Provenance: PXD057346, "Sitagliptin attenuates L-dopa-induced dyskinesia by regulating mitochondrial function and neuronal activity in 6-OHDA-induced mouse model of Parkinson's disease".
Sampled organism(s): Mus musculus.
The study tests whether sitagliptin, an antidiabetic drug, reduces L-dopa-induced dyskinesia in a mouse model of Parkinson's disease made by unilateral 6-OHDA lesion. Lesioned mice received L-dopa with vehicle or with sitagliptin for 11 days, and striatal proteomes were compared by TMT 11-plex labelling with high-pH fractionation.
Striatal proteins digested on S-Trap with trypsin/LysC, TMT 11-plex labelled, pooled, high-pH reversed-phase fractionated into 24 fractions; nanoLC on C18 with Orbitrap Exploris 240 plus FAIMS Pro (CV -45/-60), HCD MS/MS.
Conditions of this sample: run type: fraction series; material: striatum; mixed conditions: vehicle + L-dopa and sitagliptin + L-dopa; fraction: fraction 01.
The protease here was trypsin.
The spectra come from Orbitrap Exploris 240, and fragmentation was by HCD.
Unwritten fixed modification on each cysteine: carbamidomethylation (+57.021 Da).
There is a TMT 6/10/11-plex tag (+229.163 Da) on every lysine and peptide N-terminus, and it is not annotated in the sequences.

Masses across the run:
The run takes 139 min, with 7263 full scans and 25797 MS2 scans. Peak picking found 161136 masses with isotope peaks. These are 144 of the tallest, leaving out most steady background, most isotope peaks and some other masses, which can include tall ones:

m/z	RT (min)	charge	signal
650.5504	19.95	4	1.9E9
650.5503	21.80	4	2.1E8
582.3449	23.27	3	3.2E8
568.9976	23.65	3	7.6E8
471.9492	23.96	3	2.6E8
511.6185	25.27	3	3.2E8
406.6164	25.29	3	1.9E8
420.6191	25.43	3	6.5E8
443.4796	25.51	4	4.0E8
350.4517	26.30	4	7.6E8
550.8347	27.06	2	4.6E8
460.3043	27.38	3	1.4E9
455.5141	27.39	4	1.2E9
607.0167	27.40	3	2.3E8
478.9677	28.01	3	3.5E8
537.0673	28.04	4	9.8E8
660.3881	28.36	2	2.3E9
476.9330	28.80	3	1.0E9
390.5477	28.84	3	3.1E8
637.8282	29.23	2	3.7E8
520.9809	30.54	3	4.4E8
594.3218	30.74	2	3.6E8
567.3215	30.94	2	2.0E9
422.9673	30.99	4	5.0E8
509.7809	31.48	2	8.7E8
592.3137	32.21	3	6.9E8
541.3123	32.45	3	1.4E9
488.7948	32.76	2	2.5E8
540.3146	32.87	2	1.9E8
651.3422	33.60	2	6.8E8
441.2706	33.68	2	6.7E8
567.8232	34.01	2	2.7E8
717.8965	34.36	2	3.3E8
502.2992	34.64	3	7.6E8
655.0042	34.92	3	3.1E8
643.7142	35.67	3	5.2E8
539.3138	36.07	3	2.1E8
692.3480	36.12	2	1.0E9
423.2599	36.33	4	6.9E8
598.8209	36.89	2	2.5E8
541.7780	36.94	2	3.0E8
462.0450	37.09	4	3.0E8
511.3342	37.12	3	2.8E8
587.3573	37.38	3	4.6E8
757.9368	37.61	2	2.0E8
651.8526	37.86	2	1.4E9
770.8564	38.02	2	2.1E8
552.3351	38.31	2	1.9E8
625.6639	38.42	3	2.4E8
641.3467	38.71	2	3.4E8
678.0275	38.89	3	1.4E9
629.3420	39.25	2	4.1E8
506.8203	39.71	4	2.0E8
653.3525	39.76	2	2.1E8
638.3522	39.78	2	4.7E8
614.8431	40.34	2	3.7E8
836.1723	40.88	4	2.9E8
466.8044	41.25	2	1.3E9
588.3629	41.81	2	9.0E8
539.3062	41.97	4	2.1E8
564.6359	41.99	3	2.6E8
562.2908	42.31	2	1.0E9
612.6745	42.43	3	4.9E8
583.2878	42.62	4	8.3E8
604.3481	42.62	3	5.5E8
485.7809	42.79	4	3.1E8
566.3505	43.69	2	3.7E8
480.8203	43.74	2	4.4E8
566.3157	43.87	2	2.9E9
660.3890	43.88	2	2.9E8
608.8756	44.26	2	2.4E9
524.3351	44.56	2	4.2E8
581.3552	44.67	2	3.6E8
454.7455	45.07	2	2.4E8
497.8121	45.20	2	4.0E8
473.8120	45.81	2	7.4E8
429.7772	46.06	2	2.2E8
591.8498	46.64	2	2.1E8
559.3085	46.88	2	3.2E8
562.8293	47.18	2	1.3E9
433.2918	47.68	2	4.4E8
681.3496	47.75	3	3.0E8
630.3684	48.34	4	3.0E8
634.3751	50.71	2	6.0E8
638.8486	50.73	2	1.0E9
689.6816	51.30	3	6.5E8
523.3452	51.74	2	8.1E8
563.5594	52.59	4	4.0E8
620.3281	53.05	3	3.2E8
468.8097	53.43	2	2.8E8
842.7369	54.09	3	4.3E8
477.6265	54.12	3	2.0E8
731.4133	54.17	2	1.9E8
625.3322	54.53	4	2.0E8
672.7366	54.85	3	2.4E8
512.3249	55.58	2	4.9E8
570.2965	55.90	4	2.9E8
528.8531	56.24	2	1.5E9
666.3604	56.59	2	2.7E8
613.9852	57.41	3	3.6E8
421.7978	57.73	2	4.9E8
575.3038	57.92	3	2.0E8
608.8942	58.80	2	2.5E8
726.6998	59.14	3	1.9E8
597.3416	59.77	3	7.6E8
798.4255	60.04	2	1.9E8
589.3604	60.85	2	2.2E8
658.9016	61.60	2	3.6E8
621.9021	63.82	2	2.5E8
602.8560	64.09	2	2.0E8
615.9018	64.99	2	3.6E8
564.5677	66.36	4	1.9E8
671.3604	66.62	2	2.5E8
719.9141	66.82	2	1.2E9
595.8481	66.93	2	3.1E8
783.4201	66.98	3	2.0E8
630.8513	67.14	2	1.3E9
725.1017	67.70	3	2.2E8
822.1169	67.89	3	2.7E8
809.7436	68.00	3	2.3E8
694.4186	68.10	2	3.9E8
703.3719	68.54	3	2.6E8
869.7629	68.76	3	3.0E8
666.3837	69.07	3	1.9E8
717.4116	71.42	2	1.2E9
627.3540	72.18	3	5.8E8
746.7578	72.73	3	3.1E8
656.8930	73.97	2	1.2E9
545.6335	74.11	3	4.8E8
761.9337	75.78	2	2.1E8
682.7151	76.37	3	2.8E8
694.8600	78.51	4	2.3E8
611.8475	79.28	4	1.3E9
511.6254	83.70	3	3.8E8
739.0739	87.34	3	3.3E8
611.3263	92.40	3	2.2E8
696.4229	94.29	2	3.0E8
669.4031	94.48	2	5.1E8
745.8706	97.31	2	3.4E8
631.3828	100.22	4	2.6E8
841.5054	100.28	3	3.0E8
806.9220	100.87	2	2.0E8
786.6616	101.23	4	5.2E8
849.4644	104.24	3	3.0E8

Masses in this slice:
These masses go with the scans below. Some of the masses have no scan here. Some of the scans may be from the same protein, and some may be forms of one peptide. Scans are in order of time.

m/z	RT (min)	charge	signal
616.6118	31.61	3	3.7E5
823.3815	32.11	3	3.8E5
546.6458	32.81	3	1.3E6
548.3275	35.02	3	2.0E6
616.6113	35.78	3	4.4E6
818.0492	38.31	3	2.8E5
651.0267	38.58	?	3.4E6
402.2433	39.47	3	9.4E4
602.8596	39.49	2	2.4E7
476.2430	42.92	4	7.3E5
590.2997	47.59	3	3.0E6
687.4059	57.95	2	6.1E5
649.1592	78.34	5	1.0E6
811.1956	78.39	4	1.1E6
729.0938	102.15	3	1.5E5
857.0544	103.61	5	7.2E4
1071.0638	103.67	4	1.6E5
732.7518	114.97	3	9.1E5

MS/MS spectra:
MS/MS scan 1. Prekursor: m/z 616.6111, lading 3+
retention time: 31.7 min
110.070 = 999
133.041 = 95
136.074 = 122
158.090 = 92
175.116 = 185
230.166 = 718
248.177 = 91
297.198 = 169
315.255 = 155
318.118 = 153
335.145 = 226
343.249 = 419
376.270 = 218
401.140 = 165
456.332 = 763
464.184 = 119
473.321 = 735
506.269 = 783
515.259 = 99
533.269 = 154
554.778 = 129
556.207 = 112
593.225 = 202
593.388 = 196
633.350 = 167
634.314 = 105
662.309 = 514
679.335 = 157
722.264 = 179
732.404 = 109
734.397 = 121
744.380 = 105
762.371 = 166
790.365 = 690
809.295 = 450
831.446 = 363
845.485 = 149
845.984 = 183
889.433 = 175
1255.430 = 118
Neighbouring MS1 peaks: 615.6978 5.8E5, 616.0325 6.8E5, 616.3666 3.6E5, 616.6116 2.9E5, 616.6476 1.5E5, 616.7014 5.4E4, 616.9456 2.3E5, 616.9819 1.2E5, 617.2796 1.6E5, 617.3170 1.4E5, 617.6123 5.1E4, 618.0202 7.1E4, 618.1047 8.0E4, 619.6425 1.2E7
Match: IIHED[Dehydrated]GYSEEECR 0.55; IIHE[Dehydrated]DGYSEEECR 0.30; something else 0.15
Localization is not certain.
From: Guanine nucleotide-binding protein G(i) subunit alpha-2 (Gnai2, P08752)
Peak assignments (best match): 110.070 -> H immonium | 133.041 -> C(cam) immonium | 136.074 -> Y immonium | 158.090 -> y1-NH3 | 175.116 -> y1 | 230.166 -> whole tag | 297.198 -> b3 2+ | 315.255 -> a1 | 318.118 -> y2-NH3 | 335.145 -> y2 | 343.249 -> b1 | 456.332 -> b2 | 464.184 -> y3 | 554.778 -> b8-H2O 2+ | 593.225 -> y4 | 593.388 -> b3 | 722.264 -> y5 | 809.295 -> y6 | 1255.430 -> y10

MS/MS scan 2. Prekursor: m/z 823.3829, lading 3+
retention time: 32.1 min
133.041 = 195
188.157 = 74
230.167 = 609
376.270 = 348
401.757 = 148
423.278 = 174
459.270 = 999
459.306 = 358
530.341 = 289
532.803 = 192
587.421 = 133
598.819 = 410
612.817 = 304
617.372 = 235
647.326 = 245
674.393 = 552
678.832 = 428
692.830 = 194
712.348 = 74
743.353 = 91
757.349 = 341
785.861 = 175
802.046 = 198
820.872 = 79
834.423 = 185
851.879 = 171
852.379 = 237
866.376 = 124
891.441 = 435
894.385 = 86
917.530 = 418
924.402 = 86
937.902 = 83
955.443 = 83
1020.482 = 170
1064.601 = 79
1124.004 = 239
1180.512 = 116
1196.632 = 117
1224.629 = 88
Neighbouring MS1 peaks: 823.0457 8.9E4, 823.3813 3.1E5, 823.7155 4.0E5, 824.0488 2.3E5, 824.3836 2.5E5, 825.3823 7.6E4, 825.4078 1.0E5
Match: KSQDFCCEGCGSAM[Oxidation]K 0.99
From: Ubiquitin-conjugating enzyme E2 J1 (Ube2j1, Q9JJZ4)
Peak assignments: 133.041 -> C(cam) immonium | 230.167 -> whole tag | 376.270 -> y1 | 401.757 -> b3 2+ | 459.270 -> b4 2+ | 459.306 -> y2-CH4SO | 530.341 -> y3-CH4SO | 532.803 -> b5 2+ | 587.421 -> b1 | 612.817 -> b6 2+ | 617.372 -> y4-CH4SO | 674.393 -> y5-CH4SO | 692.830 -> b7 2+ | 757.349 -> b8 2+ | 785.861 -> b9 2+ | 802.046 -> prec-CH4SO 3+ | 834.423 -> y6-CH4SO | 891.441 -> y7-CH4SO | 894.385 -> b11 2+ | 917.530 -> b4 | 937.902 -> b12 2+ | 955.443 -> y7 | 1020.482 -> y8-CH4SO | 1064.601 -> b5 | 1180.512 -> y9-CH4SO | 1196.632 -> a6 | 1224.629 -> b6

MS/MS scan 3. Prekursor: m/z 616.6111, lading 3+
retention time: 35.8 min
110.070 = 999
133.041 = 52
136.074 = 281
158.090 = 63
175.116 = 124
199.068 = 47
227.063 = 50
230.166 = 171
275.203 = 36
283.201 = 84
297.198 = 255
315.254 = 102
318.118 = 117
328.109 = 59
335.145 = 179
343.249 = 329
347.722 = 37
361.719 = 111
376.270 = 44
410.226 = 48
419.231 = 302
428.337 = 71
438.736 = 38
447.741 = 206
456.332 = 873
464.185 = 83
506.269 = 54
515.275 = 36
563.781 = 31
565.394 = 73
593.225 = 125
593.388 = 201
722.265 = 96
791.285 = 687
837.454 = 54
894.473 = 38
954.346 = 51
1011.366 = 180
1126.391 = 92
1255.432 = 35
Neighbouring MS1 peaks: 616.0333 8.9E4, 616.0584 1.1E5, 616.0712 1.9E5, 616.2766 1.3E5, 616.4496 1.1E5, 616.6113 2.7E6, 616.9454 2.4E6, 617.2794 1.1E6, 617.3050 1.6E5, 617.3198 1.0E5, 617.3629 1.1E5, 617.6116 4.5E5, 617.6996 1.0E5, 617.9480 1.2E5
Match: IIHEDGYS[Dehydrated]EEECR 0.90
From: Guanine nucleotide-binding protein G(i) subunit alpha-2 (Gnai2, P08752)
Peak assignments: 110.070 -> H immonium | 133.041 -> C(cam) immonium | 136.074 -> Y immonium | 158.090 -> y1-NH3 | 175.116 -> y1 | 199.068 -> int(S[Dehydrated]E) | 230.166 -> whole tag | 297.198 -> b3 2+ | 315.254 -> a1 | 318.118 -> y2-NH3 | 328.109 -> int(S[Dehydrated]EE) | 335.145 -> y2 | 343.249 -> b1 | 361.719 -> b4 2+ | 410.226 -> b5-H2O 2+ | 419.231 -> b5 2+ | 428.337 -> a2 | 438.736 -> b6-H2O 2+ | 447.741 -> b6 2+ | 456.332 -> b2 | 464.185 -> y3 | 563.781 -> b8 2+ | 565.394 -> a3 | 593.225 -> y4 | 593.388 -> b3 | 722.265 -> y5 | 791.285 -> y6 | 837.454 -> b5 | 894.473 -> b6 | 954.346 -> y7 | 1011.366 -> y8 | 1126.391 -> y9 | 1255.432 -> y10

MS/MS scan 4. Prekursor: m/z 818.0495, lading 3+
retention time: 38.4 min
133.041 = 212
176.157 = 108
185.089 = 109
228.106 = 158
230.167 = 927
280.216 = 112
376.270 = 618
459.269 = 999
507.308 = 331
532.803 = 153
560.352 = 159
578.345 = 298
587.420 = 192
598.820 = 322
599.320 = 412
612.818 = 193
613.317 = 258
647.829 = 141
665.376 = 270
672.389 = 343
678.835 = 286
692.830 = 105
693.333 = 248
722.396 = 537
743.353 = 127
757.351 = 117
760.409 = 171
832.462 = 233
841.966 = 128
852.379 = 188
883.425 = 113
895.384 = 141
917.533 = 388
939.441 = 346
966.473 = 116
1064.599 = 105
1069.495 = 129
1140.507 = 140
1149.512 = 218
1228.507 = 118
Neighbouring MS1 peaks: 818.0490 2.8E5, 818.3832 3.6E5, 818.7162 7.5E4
Against scan 2, the neutral mass is about 16.00 Da lighter. Recurring here: that scan's b4, b4 2+, b5, b5 2+, b6 2+, b7 2+, b8 2+ and y1. Moved by the same mass: that scan's y7 to 939.441.
Match: KSQDFCCEGCGSAMK 0.99
From: Ubiquitin-conjugating enzyme E2 J1 (Ube2j1, Q9JJZ4)
Peak assignments: 133.041 -> C(cam) immonium | 230.167 -> whole tag | 376.270 -> y1 | 459.269 -> b4 2+ | 507.308 -> y2 | 532.803 -> b5 2+ | 578.345 -> y3 | 587.420 -> b1 | 612.818 -> b6 2+ | 613.317 -> b6 2+ isotope | 665.376 -> y4 | 692.830 -> b7 2+ | 722.396 -> y5 | 757.351 -> b8 2+ | 917.533 -> b4 | 939.441 -> y7 | 1064.599 -> b5 | 1228.507 -> y9

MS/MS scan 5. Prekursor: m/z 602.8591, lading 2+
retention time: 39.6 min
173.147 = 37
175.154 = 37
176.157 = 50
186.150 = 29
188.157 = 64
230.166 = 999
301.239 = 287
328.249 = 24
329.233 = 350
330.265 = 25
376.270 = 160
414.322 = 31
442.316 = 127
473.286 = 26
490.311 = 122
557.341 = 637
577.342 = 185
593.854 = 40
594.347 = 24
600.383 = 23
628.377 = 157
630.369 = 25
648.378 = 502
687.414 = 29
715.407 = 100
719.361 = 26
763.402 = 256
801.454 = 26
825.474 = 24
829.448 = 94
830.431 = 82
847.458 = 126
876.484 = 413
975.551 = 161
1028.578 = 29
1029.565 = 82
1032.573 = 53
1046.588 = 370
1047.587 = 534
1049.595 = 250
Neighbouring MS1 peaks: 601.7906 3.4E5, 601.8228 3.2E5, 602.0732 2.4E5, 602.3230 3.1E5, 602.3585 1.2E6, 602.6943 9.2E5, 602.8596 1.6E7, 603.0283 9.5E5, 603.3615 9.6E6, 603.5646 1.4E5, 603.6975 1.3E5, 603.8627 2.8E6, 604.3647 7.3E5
Match: VLDASNK 0.99
From: Rho guanine nucleotide exchange factor 9 (Arhgef9, Q3UTH8)
Peak assignments: 230.166 -> whole tag | 301.239 -> a1 | 329.233 -> b1 | 376.270 -> y1 | 414.322 -> a2 | 442.316 -> b2 | 473.286 -> y2-NH3 | 490.311 -> y2 | 557.341 -> b3 | 577.342 -> y3 | 593.854 -> prec-H2O 2+ | 594.347 -> prec-NH3 2+ | 600.383 -> a4 | 628.377 -> b4 | 630.369 -> y4-H2O | 648.378 -> y4 | 687.414 -> a5 | 715.407 -> b5 | 763.402 -> y5 | 801.454 -> a6 | 829.448 -> b6 | 876.484 -> y6

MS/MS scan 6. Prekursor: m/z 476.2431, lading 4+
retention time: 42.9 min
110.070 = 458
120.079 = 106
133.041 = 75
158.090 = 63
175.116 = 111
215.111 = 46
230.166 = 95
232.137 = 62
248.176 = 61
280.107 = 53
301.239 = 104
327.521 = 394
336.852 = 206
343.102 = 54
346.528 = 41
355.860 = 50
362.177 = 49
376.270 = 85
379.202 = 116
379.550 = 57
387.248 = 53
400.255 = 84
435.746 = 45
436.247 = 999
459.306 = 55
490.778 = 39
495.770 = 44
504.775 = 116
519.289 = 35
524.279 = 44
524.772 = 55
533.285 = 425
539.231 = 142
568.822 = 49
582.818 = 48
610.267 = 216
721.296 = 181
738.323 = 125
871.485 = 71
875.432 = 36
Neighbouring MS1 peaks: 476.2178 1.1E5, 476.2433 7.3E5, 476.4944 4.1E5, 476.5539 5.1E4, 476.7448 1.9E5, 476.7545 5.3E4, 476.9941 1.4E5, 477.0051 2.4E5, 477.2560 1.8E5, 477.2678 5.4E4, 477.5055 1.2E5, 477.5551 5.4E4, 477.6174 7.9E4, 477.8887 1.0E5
Match: RLWADHGVQACFGR 0.99
From: Guanine nucleotide-binding protein G(i) subunit alpha-2 (Gnai2, P08752)
Peak assignments: 110.070 -> H immonium | 120.079 -> F immonium | 133.041 -> C(cam) immonium | 158.090 -> y1-NH3 | 175.116 -> y1 | 215.111 -> y2-NH3 | 230.166 -> whole tag | 232.137 -> y2 | 336.852 -> b6 3+ | 355.860 -> b7 3+ | 362.177 -> y3-NH3 | 379.202 -> y3 | 436.247 -> b5 2+ | 495.770 -> b6-H2O 2+ | 504.775 -> b6 2+ | 524.279 -> b7-H2O 2+ | 524.772 -> b7-NH3 2+ | 533.285 -> b7 2+ | 539.231 -> y4 | 582.818 -> b8 2+ | 610.267 -> y5 | 721.296 -> y6-NH3 | 738.323 -> y6 | 871.485 -> b5

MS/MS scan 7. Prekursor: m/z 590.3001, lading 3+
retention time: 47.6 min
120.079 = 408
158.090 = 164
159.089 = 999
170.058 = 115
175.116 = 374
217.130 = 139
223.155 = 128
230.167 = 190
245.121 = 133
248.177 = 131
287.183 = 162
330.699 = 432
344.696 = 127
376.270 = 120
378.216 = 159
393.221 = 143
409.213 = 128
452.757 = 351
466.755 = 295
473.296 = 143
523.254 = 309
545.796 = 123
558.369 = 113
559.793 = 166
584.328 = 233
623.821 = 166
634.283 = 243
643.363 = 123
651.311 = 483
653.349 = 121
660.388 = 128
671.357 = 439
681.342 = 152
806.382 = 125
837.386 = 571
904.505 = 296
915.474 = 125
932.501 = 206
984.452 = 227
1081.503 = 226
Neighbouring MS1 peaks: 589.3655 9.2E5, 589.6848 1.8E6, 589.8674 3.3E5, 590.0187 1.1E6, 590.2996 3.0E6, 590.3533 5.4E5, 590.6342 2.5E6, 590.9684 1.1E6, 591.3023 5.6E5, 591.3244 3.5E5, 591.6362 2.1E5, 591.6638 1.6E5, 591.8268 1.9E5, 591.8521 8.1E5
Match: RSQSPFWQNFSR 0.99
From: Rho guanine nucleotide exchange factor 9 (Arhgef9, Q3UTH8)
Peak assignments: 120.079 -> F immonium | 158.090 -> y1-NH3 | 159.089 -> W immonium | 175.116 -> y1 | 230.167 -> whole tag | 245.121 -> y2-NH3 | 344.696 -> b4 2+ | 393.221 -> b5 2+ | 409.213 -> y3 | 466.755 -> b6 2+ | 473.296 -> b2 | 523.254 -> y4 | 559.793 -> b7 2+ | 584.328 -> b3-NH3 | 623.821 -> b8 2+ | 634.283 -> y5-NH3 | 651.311 -> y5 | 671.357 -> b4-NH3 | 837.386 -> y6 | 904.505 -> a6 | 915.474 -> b6-NH3 | 932.501 -> b6 | 984.452 -> y7 | 1081.503 -> y8

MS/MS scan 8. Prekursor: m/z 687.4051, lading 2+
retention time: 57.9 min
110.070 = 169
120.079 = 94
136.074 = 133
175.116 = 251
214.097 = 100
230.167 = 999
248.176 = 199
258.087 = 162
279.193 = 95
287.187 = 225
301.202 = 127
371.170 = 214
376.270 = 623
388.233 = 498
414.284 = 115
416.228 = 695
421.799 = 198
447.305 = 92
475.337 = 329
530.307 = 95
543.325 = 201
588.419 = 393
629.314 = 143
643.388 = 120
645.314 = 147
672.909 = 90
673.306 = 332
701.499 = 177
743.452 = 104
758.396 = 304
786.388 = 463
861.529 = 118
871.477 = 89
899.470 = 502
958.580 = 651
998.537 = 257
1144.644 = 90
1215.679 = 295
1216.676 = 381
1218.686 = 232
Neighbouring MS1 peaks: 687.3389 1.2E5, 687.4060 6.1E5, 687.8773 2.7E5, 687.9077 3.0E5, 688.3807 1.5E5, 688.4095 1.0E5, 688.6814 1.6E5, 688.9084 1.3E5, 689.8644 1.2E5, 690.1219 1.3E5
Match: GQ[Deamidated]PCILVK 0.99
From: Sodium/potassium-transporting ATPase subunit beta-3 (Atp1b3, P97370)
Peak assignments: 230.167 -> whole tag | 258.087 -> int(PC) | 287.187 -> b1 | 371.170 -> int(PCI) | 376.270 -> y1 | 388.233 -> a2 | 416.228 -> b2 | 475.337 -> y2 | 588.419 -> y3 | 645.314 -> a4 | 673.306 -> b4 | 701.499 -> y4 | 758.396 -> a5 | 786.388 -> b5 | 861.529 -> y5 | 871.477 -> a6 | 899.470 -> b6 | 958.580 -> y6 | 998.537 -> b7

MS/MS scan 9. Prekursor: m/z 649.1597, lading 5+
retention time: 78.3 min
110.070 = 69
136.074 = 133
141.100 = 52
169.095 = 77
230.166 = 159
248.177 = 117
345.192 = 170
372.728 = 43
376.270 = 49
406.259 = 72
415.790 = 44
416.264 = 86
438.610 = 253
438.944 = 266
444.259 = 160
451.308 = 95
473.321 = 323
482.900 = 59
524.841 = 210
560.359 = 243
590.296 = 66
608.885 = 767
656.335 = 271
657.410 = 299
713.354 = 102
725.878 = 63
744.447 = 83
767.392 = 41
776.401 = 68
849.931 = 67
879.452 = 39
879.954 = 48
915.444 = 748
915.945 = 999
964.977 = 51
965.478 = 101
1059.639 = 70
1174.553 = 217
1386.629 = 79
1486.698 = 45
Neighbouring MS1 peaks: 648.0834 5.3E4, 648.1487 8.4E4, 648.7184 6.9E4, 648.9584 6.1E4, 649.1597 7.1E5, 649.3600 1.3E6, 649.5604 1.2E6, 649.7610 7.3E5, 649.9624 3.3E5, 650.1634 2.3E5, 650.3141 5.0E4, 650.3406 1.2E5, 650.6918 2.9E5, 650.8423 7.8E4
Match: DVPDGPLLREETYDVPPAFAKPK 0.99
From: Breast cancer anti-estrogen resistance protein 1 (Bcar1, Q61140)
Peak assignments: 136.074 -> Y immonium | 141.100 -> int(PA-CO) | 169.095 -> int(PA) | 230.166 -> whole tag | 345.192 -> b1 | 376.270 -> y1 | 406.259 -> y7 3+ | 415.790 -> y3 2+ | 416.264 -> a2 | 438.610 -> y8 3+ | 438.944 -> y8 3+ isotope | 444.259 -> b2 | 451.308 -> y4 2+ | 473.321 -> y2 | 524.841 -> y5 2+ | 560.359 -> y6 2+ | 608.885 -> y7 2+ | 656.335 -> b4 | 657.410 -> y8 2+ | 713.354 -> b5 | 725.878 -> b11 2+ | 744.447 -> int(PAFAK) | 767.392 -> b12-H2O 2+ | 776.401 -> b12 2+ | 915.444 -> b14 2+ | 915.945 -> b14 2+ isotope | 964.977 -> b15 2+ | 965.478 -> b15 2+ isotope

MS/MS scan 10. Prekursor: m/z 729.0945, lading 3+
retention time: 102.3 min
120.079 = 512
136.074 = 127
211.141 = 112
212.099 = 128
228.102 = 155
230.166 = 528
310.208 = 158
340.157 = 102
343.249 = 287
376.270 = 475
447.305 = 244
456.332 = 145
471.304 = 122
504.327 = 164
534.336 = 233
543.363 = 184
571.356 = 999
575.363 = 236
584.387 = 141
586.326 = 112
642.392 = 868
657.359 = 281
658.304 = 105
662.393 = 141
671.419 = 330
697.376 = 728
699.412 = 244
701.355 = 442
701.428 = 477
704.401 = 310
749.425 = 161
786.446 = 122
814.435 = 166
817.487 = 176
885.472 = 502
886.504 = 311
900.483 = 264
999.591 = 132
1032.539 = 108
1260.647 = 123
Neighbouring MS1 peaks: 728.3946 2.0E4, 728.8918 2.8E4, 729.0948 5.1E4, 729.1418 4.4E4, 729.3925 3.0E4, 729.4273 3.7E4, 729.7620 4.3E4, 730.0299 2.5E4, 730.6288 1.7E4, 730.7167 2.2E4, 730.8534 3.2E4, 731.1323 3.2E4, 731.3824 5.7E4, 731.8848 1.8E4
Match: VTLQSQLQQLLEAQK 0.99
From: Synphilin-1 (Sncaip, Q99ME3)
Peak assignments: 230.166 -> whole tag | 376.270 -> y1 | 504.327 -> y2 | 543.363 -> b3 | 575.363 -> y3 | 671.419 -> b4 | 704.401 -> y4 | 817.487 -> y5 | 886.504 -> b6 | 999.591 -> b7

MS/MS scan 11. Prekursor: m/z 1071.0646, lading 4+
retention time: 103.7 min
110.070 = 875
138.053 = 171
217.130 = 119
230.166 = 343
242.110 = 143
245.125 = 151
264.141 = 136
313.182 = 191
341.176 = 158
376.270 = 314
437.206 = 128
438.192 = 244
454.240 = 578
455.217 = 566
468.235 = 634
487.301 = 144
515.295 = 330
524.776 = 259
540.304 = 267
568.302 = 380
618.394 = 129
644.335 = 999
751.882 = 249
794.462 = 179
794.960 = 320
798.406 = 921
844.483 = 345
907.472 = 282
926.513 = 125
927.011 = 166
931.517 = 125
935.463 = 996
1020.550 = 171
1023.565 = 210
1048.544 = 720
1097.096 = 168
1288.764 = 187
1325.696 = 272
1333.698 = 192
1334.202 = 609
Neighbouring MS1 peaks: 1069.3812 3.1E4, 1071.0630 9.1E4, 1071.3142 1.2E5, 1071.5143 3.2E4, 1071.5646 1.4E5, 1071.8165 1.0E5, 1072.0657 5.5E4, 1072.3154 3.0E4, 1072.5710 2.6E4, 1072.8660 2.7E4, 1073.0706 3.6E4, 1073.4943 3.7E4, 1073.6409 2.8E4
Match: DGIEPGHIPGSVNIPFTEFLTNEGLEKSPEEIK 0.90
From: 3-mercaptopyruvate sulfurtransferase (Mpst, Q99J99)
Peak assignments: 110.070 -> H immonium | 217.130 -> int(PF-CO) | 230.166 -> whole tag | 242.110 -> int(PGS) | 245.125 -> int(PF) | 341.176 -> int(PGSV) | 376.270 -> y1 | 455.217 -> int(PGSVN) | 468.235 -> b7 2+ | 487.301 -> a3 | 515.295 -> b3 | 524.776 -> b8 2+ | 568.302 -> int(PGSVNI) | 618.394 -> y3 | 644.335 -> b4 | 751.882 -> b13 2+ | 794.462 -> y10 2+ | 794.960 -> y10 2+ isotope | 798.406 -> b6 | 844.483 -> y5 | 907.472 -> a7 | 931.517 -> y6 | 935.463 -> b7 | 1020.550 -> a8 | 1048.544 -> b8 | 1288.764 -> y7 | 1333.698 -> y19 2+

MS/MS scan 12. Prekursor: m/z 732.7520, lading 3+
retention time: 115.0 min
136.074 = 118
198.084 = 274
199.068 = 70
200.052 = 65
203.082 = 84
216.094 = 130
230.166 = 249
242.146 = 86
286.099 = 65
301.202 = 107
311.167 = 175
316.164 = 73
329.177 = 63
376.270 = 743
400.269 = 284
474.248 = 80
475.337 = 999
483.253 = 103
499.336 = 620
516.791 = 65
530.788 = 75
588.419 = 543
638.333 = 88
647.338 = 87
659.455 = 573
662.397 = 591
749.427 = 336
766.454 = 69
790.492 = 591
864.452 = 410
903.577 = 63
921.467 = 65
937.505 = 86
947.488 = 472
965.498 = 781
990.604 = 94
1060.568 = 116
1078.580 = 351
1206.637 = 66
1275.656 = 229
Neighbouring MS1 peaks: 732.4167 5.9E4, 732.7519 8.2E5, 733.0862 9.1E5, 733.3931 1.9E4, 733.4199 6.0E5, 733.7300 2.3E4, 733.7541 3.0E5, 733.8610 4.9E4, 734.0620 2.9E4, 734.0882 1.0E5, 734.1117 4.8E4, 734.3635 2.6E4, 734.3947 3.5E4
Match: AVVYSN[Deamidated]TIQSIMAIVK 0.99
From: Guanine nucleotide-binding protein G(i) subunit alpha-2 (Gnai2, P08752)
Peak assignments: 136.074 -> Y immonium | 198.084 -> int(QS-H2O) | 203.082 -> int(MA) | 216.094 -> int(QS) | 230.166 -> whole tag | 242.146 -> int(IQ) | 301.202 -> b1 | 311.167 -> int(IQS-H2O) | 316.164 -> int(IMA) | 329.177 -> int(IQS) | 376.270 -> y1 | 400.269 -> b2 | 475.337 -> y2 | 499.336 -> b3 | 588.419 -> y3 | 659.455 -> y4 | 662.397 -> b4 | 749.427 -> b5 | 790.492 -> y5 | 864.452 -> b6 | 903.577 -> y6 | 937.505 -> a7 | 947.488 -> b7-H2O | 965.498 -> b7 | 990.604 -> y7 | 1060.568 -> b8-H2O | 1078.580 -> b8 | 1206.637 -> b9 | 1275.656 -> b10-H2O

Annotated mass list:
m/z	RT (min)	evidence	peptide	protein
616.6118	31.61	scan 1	IIHED[Dehydrated]GYSEEECR (site uncertain)	Gnai2
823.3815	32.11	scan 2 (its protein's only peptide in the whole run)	KSQDFCCEGCGSAM[Oxidation]K	Ube2j1 (rests on one peptide)
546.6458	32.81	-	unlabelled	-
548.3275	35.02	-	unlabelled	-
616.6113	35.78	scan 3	IIHEDGYS[Dehydrated]EEECR	Gnai2
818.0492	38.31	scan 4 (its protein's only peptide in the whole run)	KSQDFCCEGCGSAMK	Ube2j1 (rests on one peptide)
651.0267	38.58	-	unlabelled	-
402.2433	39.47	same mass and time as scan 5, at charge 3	VLDASNK	Arhgef9
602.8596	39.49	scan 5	VLDASNK	Arhgef9
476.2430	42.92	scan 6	RLWADHGVQACFGR	Gnai2
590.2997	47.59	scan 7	RSQSPFWQNFSR	Arhgef9
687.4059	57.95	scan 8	GQ[Deamidated]PCILVK	Atp1b3
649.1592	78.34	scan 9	DVPDGPLLREETYDVPPAFAKPK	Bcar1
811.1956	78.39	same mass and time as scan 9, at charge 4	DVPDGPLLREETYDVPPAFAKPK	Bcar1
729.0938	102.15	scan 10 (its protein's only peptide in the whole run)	VTLQSQLQQLLEAQK	Sncaip (rests on one peptide)
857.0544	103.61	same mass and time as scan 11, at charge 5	DGIEPGHIPGSVNIPFTEFLTNEGLEKSPEEIK	Mpst
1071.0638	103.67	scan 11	DGIEPGHIPGSVNIPFTEFLTNEGLEKSPEEIK	Mpst
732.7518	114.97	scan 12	AVVYSN[Deamidated]TIQSIMAIVK	Gnai2

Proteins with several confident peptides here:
- Scans 1, 3, 6 and 12: 3 peptides of Guanine nucleotide-binding protein G(i) subunit alpha-2 (Gnai2, P08752). These scans cover residues 55-67, 71-86 and 130-143 of its 355 residues.
- Scans 5 and 7: 2 peptides of Rho guanine nucleotide exchange factor 9 (Arhgef9, Q3UTH8). These scans cover residues 37-43 and 499-510 of its 516 residues.